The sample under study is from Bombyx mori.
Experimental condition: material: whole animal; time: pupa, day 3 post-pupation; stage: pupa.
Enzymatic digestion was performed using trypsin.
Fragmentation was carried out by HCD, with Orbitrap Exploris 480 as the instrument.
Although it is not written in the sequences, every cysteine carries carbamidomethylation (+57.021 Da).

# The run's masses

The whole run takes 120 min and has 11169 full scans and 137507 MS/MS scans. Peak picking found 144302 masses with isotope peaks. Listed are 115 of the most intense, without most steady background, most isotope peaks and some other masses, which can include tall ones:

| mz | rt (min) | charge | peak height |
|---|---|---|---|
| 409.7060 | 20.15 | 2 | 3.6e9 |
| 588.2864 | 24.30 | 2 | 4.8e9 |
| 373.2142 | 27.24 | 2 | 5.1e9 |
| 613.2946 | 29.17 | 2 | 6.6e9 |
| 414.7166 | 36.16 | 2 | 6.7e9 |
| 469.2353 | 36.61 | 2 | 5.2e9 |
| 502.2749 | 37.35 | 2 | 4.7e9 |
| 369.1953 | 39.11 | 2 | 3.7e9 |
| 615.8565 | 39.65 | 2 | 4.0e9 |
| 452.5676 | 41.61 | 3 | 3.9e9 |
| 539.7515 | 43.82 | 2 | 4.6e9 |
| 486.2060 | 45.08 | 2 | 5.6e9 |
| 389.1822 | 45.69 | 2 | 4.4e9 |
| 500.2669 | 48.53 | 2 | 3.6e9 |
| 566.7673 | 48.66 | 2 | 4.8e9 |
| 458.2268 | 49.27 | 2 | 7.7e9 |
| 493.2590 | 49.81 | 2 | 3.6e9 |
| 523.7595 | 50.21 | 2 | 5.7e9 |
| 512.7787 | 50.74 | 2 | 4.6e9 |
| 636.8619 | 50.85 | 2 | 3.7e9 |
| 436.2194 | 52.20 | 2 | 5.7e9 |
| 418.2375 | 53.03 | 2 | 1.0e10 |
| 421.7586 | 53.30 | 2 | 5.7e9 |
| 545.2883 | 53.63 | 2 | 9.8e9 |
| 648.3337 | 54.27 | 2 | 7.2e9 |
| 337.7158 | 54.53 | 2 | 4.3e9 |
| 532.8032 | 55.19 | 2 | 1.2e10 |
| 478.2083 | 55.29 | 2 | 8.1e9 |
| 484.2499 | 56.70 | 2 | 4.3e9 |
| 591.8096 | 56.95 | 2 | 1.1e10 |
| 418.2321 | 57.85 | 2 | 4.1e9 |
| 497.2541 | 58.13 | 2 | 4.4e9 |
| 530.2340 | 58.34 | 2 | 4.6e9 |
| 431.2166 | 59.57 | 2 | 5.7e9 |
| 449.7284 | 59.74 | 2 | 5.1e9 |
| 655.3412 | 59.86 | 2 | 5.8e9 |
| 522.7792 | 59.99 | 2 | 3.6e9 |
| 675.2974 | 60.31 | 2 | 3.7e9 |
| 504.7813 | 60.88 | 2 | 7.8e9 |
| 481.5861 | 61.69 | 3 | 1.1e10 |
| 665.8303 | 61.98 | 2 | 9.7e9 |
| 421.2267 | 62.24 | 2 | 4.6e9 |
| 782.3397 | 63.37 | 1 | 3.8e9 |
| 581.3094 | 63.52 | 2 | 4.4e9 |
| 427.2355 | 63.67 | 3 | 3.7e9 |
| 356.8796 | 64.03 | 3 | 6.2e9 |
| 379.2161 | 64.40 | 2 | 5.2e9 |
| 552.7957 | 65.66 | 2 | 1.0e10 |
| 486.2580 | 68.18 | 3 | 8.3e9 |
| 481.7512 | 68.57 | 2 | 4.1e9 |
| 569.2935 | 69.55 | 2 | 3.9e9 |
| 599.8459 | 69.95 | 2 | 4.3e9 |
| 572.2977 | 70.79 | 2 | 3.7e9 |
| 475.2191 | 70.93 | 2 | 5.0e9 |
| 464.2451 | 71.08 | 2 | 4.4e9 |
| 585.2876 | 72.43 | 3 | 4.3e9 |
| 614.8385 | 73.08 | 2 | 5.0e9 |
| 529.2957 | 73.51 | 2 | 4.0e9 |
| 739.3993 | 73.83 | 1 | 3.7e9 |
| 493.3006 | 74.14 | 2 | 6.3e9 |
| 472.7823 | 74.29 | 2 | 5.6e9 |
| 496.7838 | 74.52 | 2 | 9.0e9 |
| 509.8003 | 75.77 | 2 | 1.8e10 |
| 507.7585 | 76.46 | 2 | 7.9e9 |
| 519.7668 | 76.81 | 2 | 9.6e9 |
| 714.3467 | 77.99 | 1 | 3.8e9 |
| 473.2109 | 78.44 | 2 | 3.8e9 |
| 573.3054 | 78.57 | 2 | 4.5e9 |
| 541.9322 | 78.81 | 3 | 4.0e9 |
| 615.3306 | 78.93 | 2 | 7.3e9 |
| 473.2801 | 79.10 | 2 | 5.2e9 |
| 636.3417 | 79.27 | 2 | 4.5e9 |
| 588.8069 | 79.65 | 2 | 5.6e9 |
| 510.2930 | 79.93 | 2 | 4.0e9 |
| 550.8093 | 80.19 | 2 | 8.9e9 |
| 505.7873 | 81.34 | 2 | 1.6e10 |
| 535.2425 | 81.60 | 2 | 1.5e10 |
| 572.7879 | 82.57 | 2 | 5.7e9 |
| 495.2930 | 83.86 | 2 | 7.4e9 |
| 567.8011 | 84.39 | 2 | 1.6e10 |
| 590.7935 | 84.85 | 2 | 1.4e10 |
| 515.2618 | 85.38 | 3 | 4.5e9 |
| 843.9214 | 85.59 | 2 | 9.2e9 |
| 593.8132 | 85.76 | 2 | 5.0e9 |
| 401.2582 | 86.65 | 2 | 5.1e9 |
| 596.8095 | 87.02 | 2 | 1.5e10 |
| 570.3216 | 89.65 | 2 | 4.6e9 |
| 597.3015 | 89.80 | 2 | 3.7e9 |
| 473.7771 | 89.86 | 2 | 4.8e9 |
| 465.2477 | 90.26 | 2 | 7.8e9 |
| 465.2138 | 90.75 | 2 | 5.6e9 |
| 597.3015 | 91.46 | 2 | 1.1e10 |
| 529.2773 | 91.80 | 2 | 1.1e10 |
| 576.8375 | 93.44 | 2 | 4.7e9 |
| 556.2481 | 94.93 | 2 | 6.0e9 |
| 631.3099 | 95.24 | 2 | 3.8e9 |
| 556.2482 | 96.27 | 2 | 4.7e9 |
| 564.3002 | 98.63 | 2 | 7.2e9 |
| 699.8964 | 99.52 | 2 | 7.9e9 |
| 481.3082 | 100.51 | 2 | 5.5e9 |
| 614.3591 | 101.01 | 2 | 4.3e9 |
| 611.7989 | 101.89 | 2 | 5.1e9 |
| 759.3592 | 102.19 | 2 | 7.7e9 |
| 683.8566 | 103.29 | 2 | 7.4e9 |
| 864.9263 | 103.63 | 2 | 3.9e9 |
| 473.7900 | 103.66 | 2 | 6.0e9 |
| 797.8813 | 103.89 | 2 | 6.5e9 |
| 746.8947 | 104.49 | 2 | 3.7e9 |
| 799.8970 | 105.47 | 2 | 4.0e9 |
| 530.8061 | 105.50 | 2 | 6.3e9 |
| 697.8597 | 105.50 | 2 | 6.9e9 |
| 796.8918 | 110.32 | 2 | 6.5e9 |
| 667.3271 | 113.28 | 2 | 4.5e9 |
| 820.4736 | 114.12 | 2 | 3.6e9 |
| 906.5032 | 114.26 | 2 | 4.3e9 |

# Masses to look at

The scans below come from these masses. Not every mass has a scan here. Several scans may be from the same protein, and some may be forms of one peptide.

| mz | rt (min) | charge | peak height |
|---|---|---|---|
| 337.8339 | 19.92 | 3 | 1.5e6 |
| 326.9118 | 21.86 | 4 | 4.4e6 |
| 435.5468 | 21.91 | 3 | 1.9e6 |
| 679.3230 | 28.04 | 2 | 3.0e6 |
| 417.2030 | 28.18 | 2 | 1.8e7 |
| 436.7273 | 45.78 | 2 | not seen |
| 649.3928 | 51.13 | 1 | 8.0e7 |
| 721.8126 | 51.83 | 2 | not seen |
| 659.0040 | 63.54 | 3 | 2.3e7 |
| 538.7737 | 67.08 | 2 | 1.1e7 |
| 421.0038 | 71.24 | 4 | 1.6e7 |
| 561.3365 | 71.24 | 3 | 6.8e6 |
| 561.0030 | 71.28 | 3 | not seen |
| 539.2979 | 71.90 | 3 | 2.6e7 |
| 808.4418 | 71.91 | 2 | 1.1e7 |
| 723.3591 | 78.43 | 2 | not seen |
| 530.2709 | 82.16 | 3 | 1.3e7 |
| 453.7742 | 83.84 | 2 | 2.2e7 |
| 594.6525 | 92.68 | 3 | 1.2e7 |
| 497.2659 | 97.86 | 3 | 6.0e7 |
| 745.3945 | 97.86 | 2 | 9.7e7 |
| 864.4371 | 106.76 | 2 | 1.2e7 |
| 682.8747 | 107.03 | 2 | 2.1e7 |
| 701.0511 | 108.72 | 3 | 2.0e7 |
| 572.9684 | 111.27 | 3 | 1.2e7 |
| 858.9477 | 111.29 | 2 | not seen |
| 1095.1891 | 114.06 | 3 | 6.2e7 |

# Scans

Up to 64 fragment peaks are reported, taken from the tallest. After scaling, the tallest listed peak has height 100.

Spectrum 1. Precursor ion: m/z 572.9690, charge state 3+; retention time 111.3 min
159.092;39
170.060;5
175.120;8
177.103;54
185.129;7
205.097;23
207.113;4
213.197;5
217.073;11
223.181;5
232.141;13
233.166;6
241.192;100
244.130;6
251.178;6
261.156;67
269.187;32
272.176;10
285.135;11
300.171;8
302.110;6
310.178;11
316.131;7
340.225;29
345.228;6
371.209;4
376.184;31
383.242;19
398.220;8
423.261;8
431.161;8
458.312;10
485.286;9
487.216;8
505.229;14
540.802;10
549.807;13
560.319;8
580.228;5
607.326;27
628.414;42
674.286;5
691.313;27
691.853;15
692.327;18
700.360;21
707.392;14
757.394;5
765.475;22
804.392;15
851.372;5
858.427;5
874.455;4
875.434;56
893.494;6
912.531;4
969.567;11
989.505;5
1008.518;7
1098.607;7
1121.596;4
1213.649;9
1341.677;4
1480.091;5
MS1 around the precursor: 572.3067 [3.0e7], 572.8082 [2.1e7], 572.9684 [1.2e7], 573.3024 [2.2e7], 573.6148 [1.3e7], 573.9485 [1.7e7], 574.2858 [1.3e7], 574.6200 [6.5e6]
Call: GFLWDEGFHGLLIGR (high)
From: Mannosyl-oligosaccharide glucosidase (A0A8R1WLX4)
What each peak is:
159.092,imm(W)
175.120,y1
177.103,a2
205.097,b2
232.141,y2
300.171,b3-H2O
345.228,y3
383.242,y7^2+
431.161,internal WDE
458.312,y4
485.286,y9^2+
540.802,y10-H2O^2+
549.807,y10^2+
607.326,y11^2+
628.414,y6
691.853,y12-NH3^2+
700.360,y12^2+
765.475,y7
912.531,y8
969.567,y9
1098.607,y10
1213.649,y11

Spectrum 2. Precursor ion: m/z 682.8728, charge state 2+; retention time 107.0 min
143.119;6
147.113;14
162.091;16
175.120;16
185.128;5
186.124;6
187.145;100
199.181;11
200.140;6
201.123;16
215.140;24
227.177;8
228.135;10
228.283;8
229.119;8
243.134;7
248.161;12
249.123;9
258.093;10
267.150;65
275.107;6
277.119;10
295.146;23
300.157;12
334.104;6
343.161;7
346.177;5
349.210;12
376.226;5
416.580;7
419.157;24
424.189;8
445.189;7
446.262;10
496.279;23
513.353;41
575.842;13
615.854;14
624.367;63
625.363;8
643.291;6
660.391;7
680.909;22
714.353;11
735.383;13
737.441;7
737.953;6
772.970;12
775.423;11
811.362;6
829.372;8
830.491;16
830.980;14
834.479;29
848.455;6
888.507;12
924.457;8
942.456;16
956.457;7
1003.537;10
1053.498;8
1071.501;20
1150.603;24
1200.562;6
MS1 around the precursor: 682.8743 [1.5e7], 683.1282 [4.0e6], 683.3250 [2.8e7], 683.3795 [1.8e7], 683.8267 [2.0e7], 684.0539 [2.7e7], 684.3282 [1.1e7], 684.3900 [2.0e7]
Call: TIFDIDTIDLAK (high)
From: ATP-dependent RNA helicase (A0A8R1WJK8)
What each peak is:
147.113,y1
187.145,a2
200.140,y2-H2O
201.123,y2-NH3
215.140,b2
300.157,internal DLA
446.262,y4
660.391,y6
775.423,y7
888.507,y8
1003.537,y9
1150.603,y10

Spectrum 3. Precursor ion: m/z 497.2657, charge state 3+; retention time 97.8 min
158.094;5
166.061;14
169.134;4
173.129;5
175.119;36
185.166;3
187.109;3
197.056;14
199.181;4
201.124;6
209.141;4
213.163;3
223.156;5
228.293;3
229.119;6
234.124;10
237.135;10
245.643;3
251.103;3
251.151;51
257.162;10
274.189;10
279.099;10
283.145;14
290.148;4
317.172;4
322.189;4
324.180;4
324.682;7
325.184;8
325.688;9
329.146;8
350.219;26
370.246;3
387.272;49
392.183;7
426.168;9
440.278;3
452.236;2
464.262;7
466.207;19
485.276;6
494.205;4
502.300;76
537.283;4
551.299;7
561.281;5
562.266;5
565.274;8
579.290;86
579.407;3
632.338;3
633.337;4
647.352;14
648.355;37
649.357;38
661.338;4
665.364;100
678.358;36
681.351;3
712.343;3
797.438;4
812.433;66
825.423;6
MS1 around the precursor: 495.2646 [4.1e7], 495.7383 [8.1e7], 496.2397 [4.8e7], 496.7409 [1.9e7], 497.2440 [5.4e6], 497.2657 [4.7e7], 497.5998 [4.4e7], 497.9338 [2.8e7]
Call: IHVNDVFYDLVR (high)
From: small monomeric GTPase (ras3, Q5KT57)
What each peak is:
158.094,y1-NH3
175.119,y1
201.124,internal DL-CO
209.141,internal HV-CO
223.156,a2
229.119,internal DL
237.135,internal HV
251.103,internal YD-CO
251.151,b2
257.162,y2-NH3
274.189,y2
279.099,internal YD
290.148,b5^2+
324.180,y5-H2O^2+
329.146,internal VND
350.219,b3
370.246,y3-NH3
387.272,y3
392.183,internal YDL
426.168,internal FYD
464.262,b4
466.207,internal HVND
485.276,y4-NH3
502.300,y4
561.281,b5-H2O
562.266,b5-NH3
579.290,b5
647.352,y5-H2O
661.338,b6-NH3
665.364,y5
678.358,b6
797.438,a7
812.433,y6
825.423,b7

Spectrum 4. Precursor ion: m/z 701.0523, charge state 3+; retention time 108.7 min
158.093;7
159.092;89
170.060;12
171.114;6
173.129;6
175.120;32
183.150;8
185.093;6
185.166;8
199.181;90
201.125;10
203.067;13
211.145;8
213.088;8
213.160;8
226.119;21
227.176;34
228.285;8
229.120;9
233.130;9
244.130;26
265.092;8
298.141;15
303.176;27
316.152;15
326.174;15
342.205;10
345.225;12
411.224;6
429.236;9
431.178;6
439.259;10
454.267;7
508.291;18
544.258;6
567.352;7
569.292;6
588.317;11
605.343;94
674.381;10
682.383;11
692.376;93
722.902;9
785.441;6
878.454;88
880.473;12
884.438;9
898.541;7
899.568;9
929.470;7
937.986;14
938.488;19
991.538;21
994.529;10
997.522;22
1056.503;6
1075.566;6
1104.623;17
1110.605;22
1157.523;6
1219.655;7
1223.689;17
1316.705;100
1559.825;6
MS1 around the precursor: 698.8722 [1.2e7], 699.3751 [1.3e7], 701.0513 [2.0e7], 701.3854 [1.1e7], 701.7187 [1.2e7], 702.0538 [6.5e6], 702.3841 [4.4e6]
Call: ILDSLDKPDLLWSPYGLR (high)
From: Mannosyl-oligosaccharide glucosidase (A0A8R1WLX4)
What each peak is:
158.093,y1-NH3
159.092,imm(W)
171.114,internal GL
173.129,internal SL-CO
175.120,y1
185.093,internal SP
199.181,a2
201.125,internal SL
203.067,internal DS
213.088,internal PD
227.176,b2
229.120,internal LD
244.130,internal DK
298.141,internal LDS-H2O
303.176,y5^2+
316.152,internal LDS
326.174,internal PDL
342.205,b3
345.225,y3
411.224,b4-H2O
429.236,b4
431.178,internal DSLD
439.259,internal PDLL
454.267,internal LDKP
508.291,y4
588.317,y5-NH3
605.343,y5
692.376,y6
722.902,y12^2+
785.441,b7
878.454,y7
880.473,y15^2+
929.470,y16-NH3^2+
937.986,y16^2+
938.488,y16^2+ isotope
991.538,y8
994.529,y17^2+
997.522,b9
1104.623,y9
1110.605,b10
1219.655,y10
1223.689,b11
1316.705,y11
1559.825,y13

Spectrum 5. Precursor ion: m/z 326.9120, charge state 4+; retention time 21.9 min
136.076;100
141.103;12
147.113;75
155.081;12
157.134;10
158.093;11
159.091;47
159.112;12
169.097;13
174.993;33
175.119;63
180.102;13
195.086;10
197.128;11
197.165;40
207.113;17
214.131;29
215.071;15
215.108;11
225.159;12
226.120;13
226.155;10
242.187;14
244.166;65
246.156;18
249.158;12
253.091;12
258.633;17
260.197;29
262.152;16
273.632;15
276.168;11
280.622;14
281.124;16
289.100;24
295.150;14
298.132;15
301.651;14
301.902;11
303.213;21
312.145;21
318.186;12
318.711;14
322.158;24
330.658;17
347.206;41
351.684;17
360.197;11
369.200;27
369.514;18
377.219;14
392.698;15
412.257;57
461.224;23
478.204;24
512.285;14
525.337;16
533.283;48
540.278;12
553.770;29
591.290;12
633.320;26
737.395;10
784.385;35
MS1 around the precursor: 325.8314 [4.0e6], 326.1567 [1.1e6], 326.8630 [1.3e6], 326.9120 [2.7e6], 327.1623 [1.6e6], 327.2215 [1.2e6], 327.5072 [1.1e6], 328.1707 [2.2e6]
Call: TPGGAHGGHWTAR (high)
From: Mannosyl-oligosaccharide glucosidase (A0A8R1WLX4)
What each peak is:
158.093,y1-NH3
159.091,imm(W)
175.119,y1
246.156,y2
258.633,y4-NH3^2+
301.651,y12^4+
301.902,y12^4+ isotope
347.206,y3
369.514,y11^3+
392.698,y7^2+
461.224,y8^2+
533.283,y4
553.770,y11^2+
784.385,y7

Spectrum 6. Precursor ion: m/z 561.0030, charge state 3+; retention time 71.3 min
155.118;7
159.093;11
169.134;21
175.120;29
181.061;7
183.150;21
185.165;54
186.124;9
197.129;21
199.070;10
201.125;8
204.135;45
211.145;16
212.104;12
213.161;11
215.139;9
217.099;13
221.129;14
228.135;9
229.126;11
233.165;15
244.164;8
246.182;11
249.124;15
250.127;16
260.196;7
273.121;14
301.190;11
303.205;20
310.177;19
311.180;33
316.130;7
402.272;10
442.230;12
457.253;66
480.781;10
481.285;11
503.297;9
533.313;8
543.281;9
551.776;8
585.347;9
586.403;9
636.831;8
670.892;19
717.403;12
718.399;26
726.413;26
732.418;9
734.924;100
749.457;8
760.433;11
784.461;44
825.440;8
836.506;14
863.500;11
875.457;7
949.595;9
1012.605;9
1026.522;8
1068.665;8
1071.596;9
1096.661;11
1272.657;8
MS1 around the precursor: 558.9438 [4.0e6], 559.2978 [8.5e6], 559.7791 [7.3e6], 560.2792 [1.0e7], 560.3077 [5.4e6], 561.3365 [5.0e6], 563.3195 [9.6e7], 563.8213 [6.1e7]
Call: LVQLRPELFKPQGR (high)
From: Mannosyl-oligosaccharide glucosidase (A0A8R1WLX4)
What each peak is:
175.120,y1
185.165,a2
213.161,b2
228.135,internal VQ
457.253,y4
585.347,y5
670.892,y11^2+
726.413,y12-NH3^2+
732.418,y6
734.924,y12^2+
784.461,y13^2+
836.506,b7
949.595,b8
1068.665,a9
1071.596,y9
1096.661,b9

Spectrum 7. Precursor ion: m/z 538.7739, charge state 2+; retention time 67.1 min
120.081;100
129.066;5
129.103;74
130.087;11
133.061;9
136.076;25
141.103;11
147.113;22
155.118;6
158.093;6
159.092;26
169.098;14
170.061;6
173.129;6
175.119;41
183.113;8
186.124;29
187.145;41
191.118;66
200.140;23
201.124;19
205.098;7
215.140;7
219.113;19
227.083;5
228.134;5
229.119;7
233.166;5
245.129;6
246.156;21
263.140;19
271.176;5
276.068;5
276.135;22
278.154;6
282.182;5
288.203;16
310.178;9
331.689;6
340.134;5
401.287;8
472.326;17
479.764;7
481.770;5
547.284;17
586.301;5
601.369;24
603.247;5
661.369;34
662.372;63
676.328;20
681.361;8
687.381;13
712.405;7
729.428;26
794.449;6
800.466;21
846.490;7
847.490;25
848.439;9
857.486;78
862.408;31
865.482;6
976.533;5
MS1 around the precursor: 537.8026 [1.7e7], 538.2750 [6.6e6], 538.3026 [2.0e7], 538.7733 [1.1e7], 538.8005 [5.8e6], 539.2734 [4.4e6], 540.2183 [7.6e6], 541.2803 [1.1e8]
Call: TLWESVDAR (medium)
From: F-box domain-containing protein (A0A8R2QZH0), if the peptide is right
What each peak is:
158.093,y1-NH3
159.092,imm(W)
175.119,y1
187.145,a2
215.140,b2
246.156,y2
547.284,y5
676.328,y6
862.408,y7

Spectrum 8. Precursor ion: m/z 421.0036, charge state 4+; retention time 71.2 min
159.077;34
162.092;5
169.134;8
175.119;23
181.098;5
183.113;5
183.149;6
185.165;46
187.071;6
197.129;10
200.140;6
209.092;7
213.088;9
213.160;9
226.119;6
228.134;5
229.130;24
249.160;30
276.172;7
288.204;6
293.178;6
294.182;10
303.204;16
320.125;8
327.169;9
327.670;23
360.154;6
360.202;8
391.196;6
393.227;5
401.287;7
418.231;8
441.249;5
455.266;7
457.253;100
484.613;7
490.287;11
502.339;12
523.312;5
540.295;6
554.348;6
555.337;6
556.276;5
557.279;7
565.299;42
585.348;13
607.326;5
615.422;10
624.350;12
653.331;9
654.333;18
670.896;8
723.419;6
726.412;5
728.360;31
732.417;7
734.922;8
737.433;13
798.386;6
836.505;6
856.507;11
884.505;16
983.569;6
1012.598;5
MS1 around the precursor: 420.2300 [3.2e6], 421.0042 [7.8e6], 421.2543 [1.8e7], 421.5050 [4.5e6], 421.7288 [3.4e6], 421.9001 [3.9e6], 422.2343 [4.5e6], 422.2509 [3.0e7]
The same neutral mass as scan 6, in a different charge state and at about the same time. Recurring here: scan 6's b2, b7, y1, y4, y5, y6, y11^2+ and y12^2+.
Call: LVQLRPELFKPQGR (high)
From: Mannosyl-oligosaccharide glucosidase (A0A8R1WLX4)
What each peak is:
175.119,y1
185.165,a2
213.160,b2
229.130,y4^2+
293.178,y5^2+
360.202,y3
457.253,y4
490.287,y12^3+
523.312,y13^3+
585.348,y5
670.896,y11^2+
726.412,y12-NH3^2+
732.417,y6
734.922,y12^2+
836.505,b7

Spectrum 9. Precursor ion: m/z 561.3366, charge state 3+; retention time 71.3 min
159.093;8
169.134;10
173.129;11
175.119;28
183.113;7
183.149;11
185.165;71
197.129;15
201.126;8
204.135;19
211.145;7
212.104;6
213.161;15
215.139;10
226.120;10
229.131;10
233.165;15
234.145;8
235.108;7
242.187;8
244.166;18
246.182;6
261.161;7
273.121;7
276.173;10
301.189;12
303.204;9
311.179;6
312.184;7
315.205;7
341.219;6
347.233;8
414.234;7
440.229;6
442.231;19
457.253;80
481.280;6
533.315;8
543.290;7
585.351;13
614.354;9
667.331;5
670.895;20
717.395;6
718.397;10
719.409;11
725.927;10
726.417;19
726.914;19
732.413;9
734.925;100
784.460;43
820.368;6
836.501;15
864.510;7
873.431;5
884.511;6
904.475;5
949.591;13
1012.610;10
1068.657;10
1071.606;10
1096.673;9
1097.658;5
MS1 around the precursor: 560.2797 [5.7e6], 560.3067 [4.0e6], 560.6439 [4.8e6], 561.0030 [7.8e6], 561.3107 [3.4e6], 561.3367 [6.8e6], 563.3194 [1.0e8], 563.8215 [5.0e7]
Call: LVQLRPELFKPQGR isolated at M+1 (high)
From: Mannosyl-oligosaccharide glucosidase (A0A8R1WLX4)
What each peak is:
175.119,y1
185.165,a2
213.161,b2
226.120,internal PQ
229.131,y4^2+
233.165,internal LF-CO
261.161,internal LF
276.173,internal FK
341.219,b3
440.229,y4-NH3
457.253,y4
585.351,y5
614.354,y10^2+
670.895,y11^2+
725.927,y12-H2O^2+
726.417,y12-NH3^2+
726.914,y12-NH3^2+ isotope
732.413,y6
734.925,y12^2+
784.460,y13^2+
836.501,b7
949.591,b8
1071.606,y9

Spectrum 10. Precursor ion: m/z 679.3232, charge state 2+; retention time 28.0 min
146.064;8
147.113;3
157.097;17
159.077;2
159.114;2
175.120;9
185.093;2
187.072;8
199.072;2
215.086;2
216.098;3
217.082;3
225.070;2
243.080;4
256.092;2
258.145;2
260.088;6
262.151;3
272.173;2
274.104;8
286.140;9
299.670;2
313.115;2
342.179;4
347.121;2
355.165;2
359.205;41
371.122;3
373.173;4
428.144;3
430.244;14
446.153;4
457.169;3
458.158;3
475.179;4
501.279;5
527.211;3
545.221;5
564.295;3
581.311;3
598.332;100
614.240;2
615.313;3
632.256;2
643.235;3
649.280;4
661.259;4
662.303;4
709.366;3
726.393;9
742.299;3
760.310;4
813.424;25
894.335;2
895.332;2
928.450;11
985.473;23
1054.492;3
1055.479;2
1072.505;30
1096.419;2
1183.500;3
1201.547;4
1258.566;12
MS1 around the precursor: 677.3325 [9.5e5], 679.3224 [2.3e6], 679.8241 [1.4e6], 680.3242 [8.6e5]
Call: VGESGDSQPAAPSR (high)
From: F-box domain-containing protein (A0A8R2QZH0)
What each peak is:
157.097,b2
159.077,internal GE-CO
175.120,y1
185.093,internal PS
187.072,internal GE
199.072,internal ES-H2O
216.098,internal SQ
217.082,internal ES
256.092,internal GES-H2O
258.145,a3
260.088,internal SGD
262.151,y2
274.104,internal GES
286.140,b3
342.179,y3-NH3
347.121,internal SGDS
355.165,b4-H2O
359.205,y3
373.173,b4
430.244,y4
501.279,y5
527.211,b6-H2O
545.221,b6
581.311,y6-NH3
598.332,y6
614.240,b7-H2O
632.256,b7
709.366,y7-NH3
726.393,y7
742.299,b8-H2O
760.310,b8
813.424,y8
928.450,y9
985.473,y10
1054.492,y11-H2O
1055.479,y11-NH3
1072.505,y11
1201.547,y12
1258.566,y13

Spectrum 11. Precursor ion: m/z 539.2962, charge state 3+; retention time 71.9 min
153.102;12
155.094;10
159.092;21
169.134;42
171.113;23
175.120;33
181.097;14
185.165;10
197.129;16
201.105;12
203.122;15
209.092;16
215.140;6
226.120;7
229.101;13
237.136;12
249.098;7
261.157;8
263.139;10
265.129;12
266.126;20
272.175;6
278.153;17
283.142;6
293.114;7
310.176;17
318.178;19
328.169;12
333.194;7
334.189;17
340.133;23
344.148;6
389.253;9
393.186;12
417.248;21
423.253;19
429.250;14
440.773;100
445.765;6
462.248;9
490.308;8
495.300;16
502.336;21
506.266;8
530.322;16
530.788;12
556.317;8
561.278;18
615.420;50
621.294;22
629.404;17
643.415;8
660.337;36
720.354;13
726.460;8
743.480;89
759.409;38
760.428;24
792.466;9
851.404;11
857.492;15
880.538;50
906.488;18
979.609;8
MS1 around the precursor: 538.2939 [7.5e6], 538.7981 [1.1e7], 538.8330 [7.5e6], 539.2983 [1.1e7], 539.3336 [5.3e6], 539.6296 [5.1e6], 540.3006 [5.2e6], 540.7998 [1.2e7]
Call: VKDTTDVPMVLVGNK (fairly high)
From: small monomeric GTPase (ras3, Q5KT57)
What each peak is:
261.157,y2
318.178,y3
417.248,y4
429.250,y8^2+
530.322,y5
629.404,y6
760.428,y7
857.492,y8

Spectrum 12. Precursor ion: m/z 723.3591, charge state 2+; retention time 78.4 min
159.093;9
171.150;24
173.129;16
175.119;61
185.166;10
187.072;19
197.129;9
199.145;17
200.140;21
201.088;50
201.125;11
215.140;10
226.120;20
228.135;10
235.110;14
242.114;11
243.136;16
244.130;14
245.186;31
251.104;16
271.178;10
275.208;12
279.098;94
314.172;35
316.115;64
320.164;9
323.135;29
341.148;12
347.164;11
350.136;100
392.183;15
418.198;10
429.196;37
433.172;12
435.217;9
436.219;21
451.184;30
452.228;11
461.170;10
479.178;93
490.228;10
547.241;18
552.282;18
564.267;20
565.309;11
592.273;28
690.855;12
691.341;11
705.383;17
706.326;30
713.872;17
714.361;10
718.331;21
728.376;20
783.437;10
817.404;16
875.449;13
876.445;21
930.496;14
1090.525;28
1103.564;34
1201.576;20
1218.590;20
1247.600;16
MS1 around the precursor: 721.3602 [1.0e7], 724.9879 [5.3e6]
Call: NLQCLVIDEADR (high)
From: ATP-dependent RNA helicase (A0A8R1WJK8)
What each peak is:
175.119,y1
200.140,a2
228.135,b2
490.228,y4
714.361,precursor-H2O^2+
718.331,y6
728.376,b6
817.404,y7
930.496,y8
1090.525,y9
1218.590,y10

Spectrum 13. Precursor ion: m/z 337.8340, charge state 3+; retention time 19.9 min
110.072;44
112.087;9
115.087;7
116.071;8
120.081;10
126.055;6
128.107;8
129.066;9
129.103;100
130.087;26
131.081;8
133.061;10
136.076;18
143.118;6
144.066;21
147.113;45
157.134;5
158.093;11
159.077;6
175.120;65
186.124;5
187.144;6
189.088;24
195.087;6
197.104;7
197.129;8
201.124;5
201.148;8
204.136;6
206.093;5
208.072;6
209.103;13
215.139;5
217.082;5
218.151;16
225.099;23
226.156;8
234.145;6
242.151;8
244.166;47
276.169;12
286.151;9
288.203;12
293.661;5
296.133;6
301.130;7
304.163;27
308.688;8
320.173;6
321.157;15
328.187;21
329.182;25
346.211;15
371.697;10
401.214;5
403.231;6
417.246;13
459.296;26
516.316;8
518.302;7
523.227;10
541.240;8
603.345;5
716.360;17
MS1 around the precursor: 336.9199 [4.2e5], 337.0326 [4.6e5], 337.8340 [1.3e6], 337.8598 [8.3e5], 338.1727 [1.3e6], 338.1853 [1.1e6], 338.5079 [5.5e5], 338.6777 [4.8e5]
Call: ASHPSDIER (high)
From: Mannosyl-oligosaccharide glucosidase (A0A8R1WLX4)
What each peak is:
110.072,imm(H)
112.087,imm(R-NH3)
131.081,a2
158.093,y1-NH3
159.077,b2
175.120,y1
286.151,y2-H2O
296.133,b3
304.163,y2
417.246,y3
716.360,y6

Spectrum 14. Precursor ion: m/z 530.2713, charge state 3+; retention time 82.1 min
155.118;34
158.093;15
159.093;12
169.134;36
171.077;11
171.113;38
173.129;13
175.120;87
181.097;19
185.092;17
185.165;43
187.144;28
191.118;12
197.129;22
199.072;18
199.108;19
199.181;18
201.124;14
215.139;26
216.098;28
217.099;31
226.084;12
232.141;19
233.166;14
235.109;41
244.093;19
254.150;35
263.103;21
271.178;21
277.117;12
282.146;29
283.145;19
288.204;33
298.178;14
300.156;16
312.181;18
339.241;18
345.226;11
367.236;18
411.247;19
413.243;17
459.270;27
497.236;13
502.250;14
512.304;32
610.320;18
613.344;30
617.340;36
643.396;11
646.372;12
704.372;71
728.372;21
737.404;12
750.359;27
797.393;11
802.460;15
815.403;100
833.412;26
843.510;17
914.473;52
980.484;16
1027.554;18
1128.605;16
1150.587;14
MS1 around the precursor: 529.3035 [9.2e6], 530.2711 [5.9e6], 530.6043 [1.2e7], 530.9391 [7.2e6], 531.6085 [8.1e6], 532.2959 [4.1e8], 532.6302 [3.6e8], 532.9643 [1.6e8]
Call: FDPTTLVSDTTVHR (high)
From: F-box domain-containing protein (A0A8R2QZH0)
What each peak is:
158.093,y1-NH3
175.120,y1
235.109,a2
263.103,b2
282.146,internal PTT-H2O
300.156,internal PTT
312.181,y2
411.247,y3
413.243,internal PTTL
613.344,y5
728.372,y6
797.393,y7-H2O
815.403,y7
914.473,y8
1027.554,y9
1128.605,y10

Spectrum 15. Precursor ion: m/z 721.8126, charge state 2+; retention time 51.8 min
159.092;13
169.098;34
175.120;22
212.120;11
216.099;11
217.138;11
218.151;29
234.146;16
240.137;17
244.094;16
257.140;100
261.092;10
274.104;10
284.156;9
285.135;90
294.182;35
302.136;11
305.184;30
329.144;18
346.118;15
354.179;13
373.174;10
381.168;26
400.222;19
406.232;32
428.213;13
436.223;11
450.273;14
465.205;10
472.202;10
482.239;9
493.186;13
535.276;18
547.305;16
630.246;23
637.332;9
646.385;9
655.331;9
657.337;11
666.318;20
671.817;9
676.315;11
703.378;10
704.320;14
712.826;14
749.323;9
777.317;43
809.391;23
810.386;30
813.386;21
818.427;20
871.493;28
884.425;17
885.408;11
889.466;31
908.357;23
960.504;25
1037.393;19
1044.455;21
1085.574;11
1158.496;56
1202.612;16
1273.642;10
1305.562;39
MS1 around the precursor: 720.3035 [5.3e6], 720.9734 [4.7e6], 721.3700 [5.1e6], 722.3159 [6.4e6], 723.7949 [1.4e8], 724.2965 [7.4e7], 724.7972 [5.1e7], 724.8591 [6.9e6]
Call: HFNCAFMETSAK (high)
From: small monomeric GTPase (ras3, Q5KT57)
What each peak is:
218.151,y2
257.140,a2
261.092,internal ME
285.135,b2
305.184,y3
346.118,internal NCA
381.168,b3-H2O
406.232,y4
493.186,internal FNCA
535.276,y5
630.246,b5
666.318,y6
749.323,a6
777.317,b6
813.386,y7
884.425,y8
908.357,b7
1037.393,b8
1044.455,y9
1158.496,y10
1305.562,y11

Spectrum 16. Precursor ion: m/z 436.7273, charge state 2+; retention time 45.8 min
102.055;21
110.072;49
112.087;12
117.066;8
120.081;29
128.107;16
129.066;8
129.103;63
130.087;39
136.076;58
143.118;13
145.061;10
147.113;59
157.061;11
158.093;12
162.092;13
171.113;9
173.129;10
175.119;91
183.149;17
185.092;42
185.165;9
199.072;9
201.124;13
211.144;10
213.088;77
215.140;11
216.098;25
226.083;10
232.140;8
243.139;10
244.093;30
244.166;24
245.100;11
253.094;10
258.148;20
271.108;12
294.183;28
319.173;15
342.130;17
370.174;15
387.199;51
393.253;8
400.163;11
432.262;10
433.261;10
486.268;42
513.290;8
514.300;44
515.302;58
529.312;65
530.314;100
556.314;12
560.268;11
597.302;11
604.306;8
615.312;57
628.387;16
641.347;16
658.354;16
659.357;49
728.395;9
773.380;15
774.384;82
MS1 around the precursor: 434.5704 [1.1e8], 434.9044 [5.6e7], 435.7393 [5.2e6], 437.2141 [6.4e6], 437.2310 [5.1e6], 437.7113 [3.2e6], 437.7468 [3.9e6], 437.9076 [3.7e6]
Call: SGLEVPDR (high)
From: Mannosyl-oligosaccharide glucosidase (A0A8R1WLX4)
What each peak is:
102.055,imm(E)
112.087,imm(R-NH3)
117.066,a2
145.061,b2
158.093,y1-NH3
175.119,y1
258.148,b3
370.174,y3-NH3
387.199,y3
486.268,y4
597.302,y5-H2O
615.312,y5
728.395,y6

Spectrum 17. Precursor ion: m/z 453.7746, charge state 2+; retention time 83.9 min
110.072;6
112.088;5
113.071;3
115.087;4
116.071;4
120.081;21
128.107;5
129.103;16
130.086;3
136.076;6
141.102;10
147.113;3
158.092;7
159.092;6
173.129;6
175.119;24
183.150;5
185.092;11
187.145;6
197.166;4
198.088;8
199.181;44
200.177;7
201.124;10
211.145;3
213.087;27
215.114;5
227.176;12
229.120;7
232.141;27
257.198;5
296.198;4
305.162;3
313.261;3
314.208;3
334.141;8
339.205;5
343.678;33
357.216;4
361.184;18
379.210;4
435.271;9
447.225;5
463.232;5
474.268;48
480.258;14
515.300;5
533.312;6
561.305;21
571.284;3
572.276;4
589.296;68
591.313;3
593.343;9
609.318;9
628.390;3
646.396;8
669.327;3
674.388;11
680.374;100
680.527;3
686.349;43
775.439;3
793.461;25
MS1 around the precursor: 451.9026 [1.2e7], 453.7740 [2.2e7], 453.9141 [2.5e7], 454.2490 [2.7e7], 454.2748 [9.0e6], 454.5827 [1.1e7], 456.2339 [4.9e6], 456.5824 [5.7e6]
Call: ILSLTGFR (high)
From: F-box domain-containing protein (A0A8R2QZH0)
What each peak is:
112.088,imm(R-NH3)
120.081,imm(F)
158.092,y1-NH3
175.119,y1
199.181,a2
227.176,b2
296.198,b3-H2O
305.162,y2-NH3
314.208,b3
379.210,y3
463.232,y4-NH3
480.258,y4
593.343,y5
680.374,y6
793.461,y7

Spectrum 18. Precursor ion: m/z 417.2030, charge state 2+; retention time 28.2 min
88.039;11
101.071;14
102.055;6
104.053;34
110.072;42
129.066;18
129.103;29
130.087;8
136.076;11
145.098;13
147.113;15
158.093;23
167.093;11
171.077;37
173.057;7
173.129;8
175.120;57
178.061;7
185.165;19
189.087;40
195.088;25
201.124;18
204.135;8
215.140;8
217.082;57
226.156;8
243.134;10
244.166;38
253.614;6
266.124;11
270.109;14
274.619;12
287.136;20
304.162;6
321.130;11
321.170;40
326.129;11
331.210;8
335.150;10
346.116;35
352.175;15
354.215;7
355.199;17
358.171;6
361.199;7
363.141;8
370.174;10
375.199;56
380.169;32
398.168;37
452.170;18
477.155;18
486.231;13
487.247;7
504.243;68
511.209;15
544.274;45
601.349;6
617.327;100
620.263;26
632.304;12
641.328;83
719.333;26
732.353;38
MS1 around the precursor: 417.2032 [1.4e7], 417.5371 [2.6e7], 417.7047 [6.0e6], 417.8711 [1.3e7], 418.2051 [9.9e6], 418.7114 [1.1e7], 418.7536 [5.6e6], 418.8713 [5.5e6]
Call: TDLEAER (high)
From: small monomeric GTPase (ras3, Q5KT57)
What each peak is:
88.039,imm(D)
102.055,imm(E)
158.093,y1-NH3
175.120,y1
189.087,a2
217.082,b2
287.136,y2-NH3
304.162,y2
358.171,y3-NH3
375.199,y3
486.231,y4-H2O
504.243,y4
617.327,y5
732.353,y6

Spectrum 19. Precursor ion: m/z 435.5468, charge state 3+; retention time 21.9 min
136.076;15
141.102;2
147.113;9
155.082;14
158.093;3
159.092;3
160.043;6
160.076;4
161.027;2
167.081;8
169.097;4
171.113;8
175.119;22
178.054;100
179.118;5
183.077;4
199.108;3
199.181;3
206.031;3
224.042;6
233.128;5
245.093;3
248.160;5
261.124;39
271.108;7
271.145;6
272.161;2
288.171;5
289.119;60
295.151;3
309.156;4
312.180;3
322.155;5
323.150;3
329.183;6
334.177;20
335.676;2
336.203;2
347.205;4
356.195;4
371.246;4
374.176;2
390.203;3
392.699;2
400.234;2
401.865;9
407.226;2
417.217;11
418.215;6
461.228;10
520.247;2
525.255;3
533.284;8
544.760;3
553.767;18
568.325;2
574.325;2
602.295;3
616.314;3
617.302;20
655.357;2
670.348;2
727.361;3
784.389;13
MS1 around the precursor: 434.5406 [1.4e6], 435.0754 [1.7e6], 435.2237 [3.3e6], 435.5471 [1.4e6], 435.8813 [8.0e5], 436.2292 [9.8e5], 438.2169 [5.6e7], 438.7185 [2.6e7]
Same neutral mass as scan 5, in a different charge state and at about the same time. Shared peaks include scan 5's y1, y3, y4, y7, y7^2+, y8^2+ and y11^2+.
Call: TPGGAHGGHWTAR (high)
From: Mannosyl-oligosaccharide glucosidase (A0A8R1WLX4)
What each peak is:
158.093,y1-NH3
159.092,imm(W)
171.113,a2
175.119,y1
199.108,b2
261.124,b6^2+
323.150,internal GGAH
335.676,y5^2+
347.205,y3
392.699,y7^2+
401.865,y12^3+
461.228,y8^2+
525.255,y10^2+
533.284,y4
544.760,y11-H2O^2+
553.767,y11^2+
602.295,y12^2+
670.348,y5
727.361,y6
784.389,y7

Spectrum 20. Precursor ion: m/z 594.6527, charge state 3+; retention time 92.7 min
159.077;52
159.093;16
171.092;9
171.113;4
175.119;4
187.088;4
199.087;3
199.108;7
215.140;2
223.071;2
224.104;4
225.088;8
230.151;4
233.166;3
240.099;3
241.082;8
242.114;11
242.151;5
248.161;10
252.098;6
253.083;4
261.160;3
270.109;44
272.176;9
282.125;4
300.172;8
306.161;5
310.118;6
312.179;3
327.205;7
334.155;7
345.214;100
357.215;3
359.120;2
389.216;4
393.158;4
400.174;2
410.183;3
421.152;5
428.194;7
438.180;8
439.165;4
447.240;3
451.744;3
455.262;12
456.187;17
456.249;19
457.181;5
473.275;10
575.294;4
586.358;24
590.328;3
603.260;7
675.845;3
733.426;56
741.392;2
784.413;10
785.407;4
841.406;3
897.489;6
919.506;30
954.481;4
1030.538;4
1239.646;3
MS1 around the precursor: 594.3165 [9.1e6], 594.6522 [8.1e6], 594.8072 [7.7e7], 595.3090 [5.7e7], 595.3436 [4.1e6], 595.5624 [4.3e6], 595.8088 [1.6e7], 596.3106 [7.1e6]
Call: LWIEGGDILGHTSNLR isolated at M+1 (medium)
From: Mannosyl-oligosaccharide glucosidase (A0A8R1WLX4), if the peptide is right
What each peak is:
159.093,imm(W)
175.119,y1
272.176,a2
300.172,b2
590.328,y5
675.845,y13-H2O^2+
741.392,y14^2+
784.413,y7
897.489,y8
1239.646,y12

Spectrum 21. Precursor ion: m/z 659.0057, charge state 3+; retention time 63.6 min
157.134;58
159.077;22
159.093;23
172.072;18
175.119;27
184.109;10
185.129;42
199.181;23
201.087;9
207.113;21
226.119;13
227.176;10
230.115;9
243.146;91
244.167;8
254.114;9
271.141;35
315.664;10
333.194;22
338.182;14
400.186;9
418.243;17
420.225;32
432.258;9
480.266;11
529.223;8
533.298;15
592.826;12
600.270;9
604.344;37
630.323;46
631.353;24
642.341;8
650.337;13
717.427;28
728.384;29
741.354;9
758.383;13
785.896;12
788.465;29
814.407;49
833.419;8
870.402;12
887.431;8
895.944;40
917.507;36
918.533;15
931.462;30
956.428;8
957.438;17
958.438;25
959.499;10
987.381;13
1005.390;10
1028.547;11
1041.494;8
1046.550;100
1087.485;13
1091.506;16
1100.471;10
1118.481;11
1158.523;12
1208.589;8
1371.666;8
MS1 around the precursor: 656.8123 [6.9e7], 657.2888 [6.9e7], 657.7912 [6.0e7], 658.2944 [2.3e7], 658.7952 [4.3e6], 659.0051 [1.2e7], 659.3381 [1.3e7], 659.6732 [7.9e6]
Call: unassigned

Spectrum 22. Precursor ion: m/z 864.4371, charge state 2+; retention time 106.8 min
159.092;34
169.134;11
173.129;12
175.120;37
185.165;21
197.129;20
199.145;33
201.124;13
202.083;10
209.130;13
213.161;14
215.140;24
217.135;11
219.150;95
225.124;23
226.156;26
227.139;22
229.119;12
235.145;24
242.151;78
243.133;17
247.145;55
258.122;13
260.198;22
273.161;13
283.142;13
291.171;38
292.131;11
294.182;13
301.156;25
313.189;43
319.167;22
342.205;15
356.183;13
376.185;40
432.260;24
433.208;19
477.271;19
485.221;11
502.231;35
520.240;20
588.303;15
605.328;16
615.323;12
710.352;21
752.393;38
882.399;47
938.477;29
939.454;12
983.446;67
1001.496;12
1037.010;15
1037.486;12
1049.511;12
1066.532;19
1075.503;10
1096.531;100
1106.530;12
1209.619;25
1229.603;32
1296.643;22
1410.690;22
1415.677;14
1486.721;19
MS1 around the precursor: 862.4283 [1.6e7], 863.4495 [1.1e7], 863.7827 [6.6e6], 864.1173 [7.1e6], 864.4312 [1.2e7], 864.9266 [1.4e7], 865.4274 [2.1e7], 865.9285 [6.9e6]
Call: LQAWYQWFQTTQK (fairly high)
From: Mannosyl-oligosaccharide glucosidase (A0A8R1WLX4)
What each peak is:
159.092,imm(W)
225.124,b2-NH3
242.151,b2
313.189,b3
477.271,y4
588.303,y5-NH3
605.328,y5
752.393,y6
938.477,y7
1049.511,y8-NH3
1066.532,y8
1229.603,y9
1415.677,y10
1486.721,y11

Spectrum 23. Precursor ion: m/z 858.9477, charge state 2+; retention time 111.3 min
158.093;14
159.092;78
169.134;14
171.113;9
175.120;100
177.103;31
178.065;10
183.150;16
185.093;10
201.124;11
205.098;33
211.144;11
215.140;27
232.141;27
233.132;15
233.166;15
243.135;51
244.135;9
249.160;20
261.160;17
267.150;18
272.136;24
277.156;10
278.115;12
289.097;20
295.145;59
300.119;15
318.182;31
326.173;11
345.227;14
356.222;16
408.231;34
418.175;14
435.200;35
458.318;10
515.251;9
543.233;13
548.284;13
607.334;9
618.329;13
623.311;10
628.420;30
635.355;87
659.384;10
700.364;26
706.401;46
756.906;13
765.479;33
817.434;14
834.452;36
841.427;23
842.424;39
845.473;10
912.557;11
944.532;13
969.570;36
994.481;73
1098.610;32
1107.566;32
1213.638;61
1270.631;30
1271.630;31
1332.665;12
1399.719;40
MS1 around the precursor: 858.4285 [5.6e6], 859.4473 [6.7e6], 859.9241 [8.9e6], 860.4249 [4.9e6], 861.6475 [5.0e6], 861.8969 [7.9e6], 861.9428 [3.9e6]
The same neutral mass as scan 1, in a different charge state and at about the same time. The peaks in common include that scan's y2, y3, y6, y7, y9, y10, y11 and y12^2+.
Call: GFLWDEGFHGLLIGR (high)
From: Mannosyl-oligosaccharide glucosidase (A0A8R1WLX4)
What each peak is:
158.093,y1-NH3
159.092,imm(W)
175.120,y1
177.103,a2
205.098,b2
232.141,y2
318.182,b3
345.227,y3
628.420,y6
700.364,y12^2+
756.906,y13^2+
765.479,y7
912.557,y8
969.570,y9
1098.610,y10
1213.638,y11
1399.719,y12
Apparently also in the isolation window: LELFGVTPSDSGVYICQAPSYLR [z=3] - b2 243.135, b3 356.222, y5 635.355, b6 659.384, y7 834.452, y8 994.481, y9 1107.566, y10 1270.631

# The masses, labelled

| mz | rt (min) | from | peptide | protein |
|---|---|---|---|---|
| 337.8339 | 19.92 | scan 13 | ASHPSDIER | Mannosyl-oligosaccharide glucosidase (A0A8R1WLX4) |
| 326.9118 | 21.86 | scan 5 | TPGGAHGGHWTAR | Mannosyl-oligosaccharide glucosidase (A0A8R1WLX4) |
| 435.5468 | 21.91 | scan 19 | TPGGAHGGHWTAR | Mannosyl-oligosaccharide glucosidase (A0A8R1WLX4) |
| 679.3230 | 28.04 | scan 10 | VGESGDSQPAAPSR | F-box domain-containing protein (A0A8R2QZH0) |
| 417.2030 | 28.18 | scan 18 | TDLEAER | ras3 |
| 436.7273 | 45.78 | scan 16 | SGLEVPDR | Mannosyl-oligosaccharide glucosidase (A0A8R1WLX4) |
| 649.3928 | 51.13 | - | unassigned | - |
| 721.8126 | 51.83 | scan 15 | HFNCAFMETSAK | ras3 |
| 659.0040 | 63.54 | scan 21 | unassigned | - |
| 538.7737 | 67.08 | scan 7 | TLWESVDAR (uncertain) | F-box domain-containing protein (A0A8R2QZH0), if the peptide is right |
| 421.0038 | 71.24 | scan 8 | LVQLRPELFKPQGR | Mannosyl-oligosaccharide glucosidase (A0A8R1WLX4) |
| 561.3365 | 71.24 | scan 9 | LVQLRPELFKPQGR isolated at M+1 | Mannosyl-oligosaccharide glucosidase (A0A8R1WLX4) |
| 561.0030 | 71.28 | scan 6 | LVQLRPELFKPQGR | Mannosyl-oligosaccharide glucosidase (A0A8R1WLX4) |
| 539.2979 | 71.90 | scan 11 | VKDTTDVPMVLVGNK | ras3 |
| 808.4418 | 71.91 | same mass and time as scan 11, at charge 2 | VKDTTDVPMVLVGNK | ras3 |
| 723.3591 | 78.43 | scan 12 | NLQCLVIDEADR | ATP-dependent RNA helicase (A0A8R1WJK8) |
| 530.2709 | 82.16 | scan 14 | FDPTTLVSDTTVHR | F-box domain-containing protein (A0A8R2QZH0) |
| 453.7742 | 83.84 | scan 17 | ILSLTGFR | F-box domain-containing protein (A0A8R2QZH0) |
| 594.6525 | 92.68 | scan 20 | LWIEGGDILGHTSNLR isolated at M+1 (uncertain) | Mannosyl-oligosaccharide glucosidase (A0A8R1WLX4), if the peptide is right |
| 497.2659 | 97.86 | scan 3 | IHVNDVFYDLVR | ras3 |
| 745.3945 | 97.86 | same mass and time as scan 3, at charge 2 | IHVNDVFYDLVR | ras3 |
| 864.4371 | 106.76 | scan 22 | LQAWYQWFQTTQK | Mannosyl-oligosaccharide glucosidase (A0A8R1WLX4) |
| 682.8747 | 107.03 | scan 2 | TIFDIDTIDLAK | ATP-dependent RNA helicase (A0A8R1WJK8) |
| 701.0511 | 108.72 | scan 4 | ILDSLDKPDLLWSPYGLR | Mannosyl-oligosaccharide glucosidase (A0A8R1WLX4) |
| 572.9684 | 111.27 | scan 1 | GFLWDEGFHGLLIGR | Mannosyl-oligosaccharide glucosidase (A0A8R1WLX4) |
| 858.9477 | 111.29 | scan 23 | GFLWDEGFHGLLIGR | Mannosyl-oligosaccharide glucosidase (A0A8R1WLX4) |
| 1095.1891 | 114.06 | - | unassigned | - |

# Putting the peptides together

- Scans 1, 4, 5, 6, 8, 9, 13, 16, 19, 22 and 23: 7 peptides of Mannosyl-oligosaccharide glucosidase (A0A8R1WLX4). These scans cover residues 79-86, 166-178, 408-422, 483-496, 508-520, 554-562 and 682-699 of its 807 residues. Scan 20 may belong here too.
- Scans 2 and 12: 2 peptides of ATP-dependent RNA helicase (A0A8R1WJK8). These scans cover residues 270-281 and 541-552 of its 617 residues.
- Scans 3, 11, 15 and 18: 4 peptides of small monomeric GTPase (ras3, Q5KT57). These scans cover residues 103-124, 137-148 and 151-162 of its 184 residues.
- Scans 10, 14 and 17: 3 peptides of F-box domain-containing protein (A0A8R2QZH0). These scans cover residues 611-624, 637-650 and 684-691 of its 756 residues. Scan 7 may belong here too.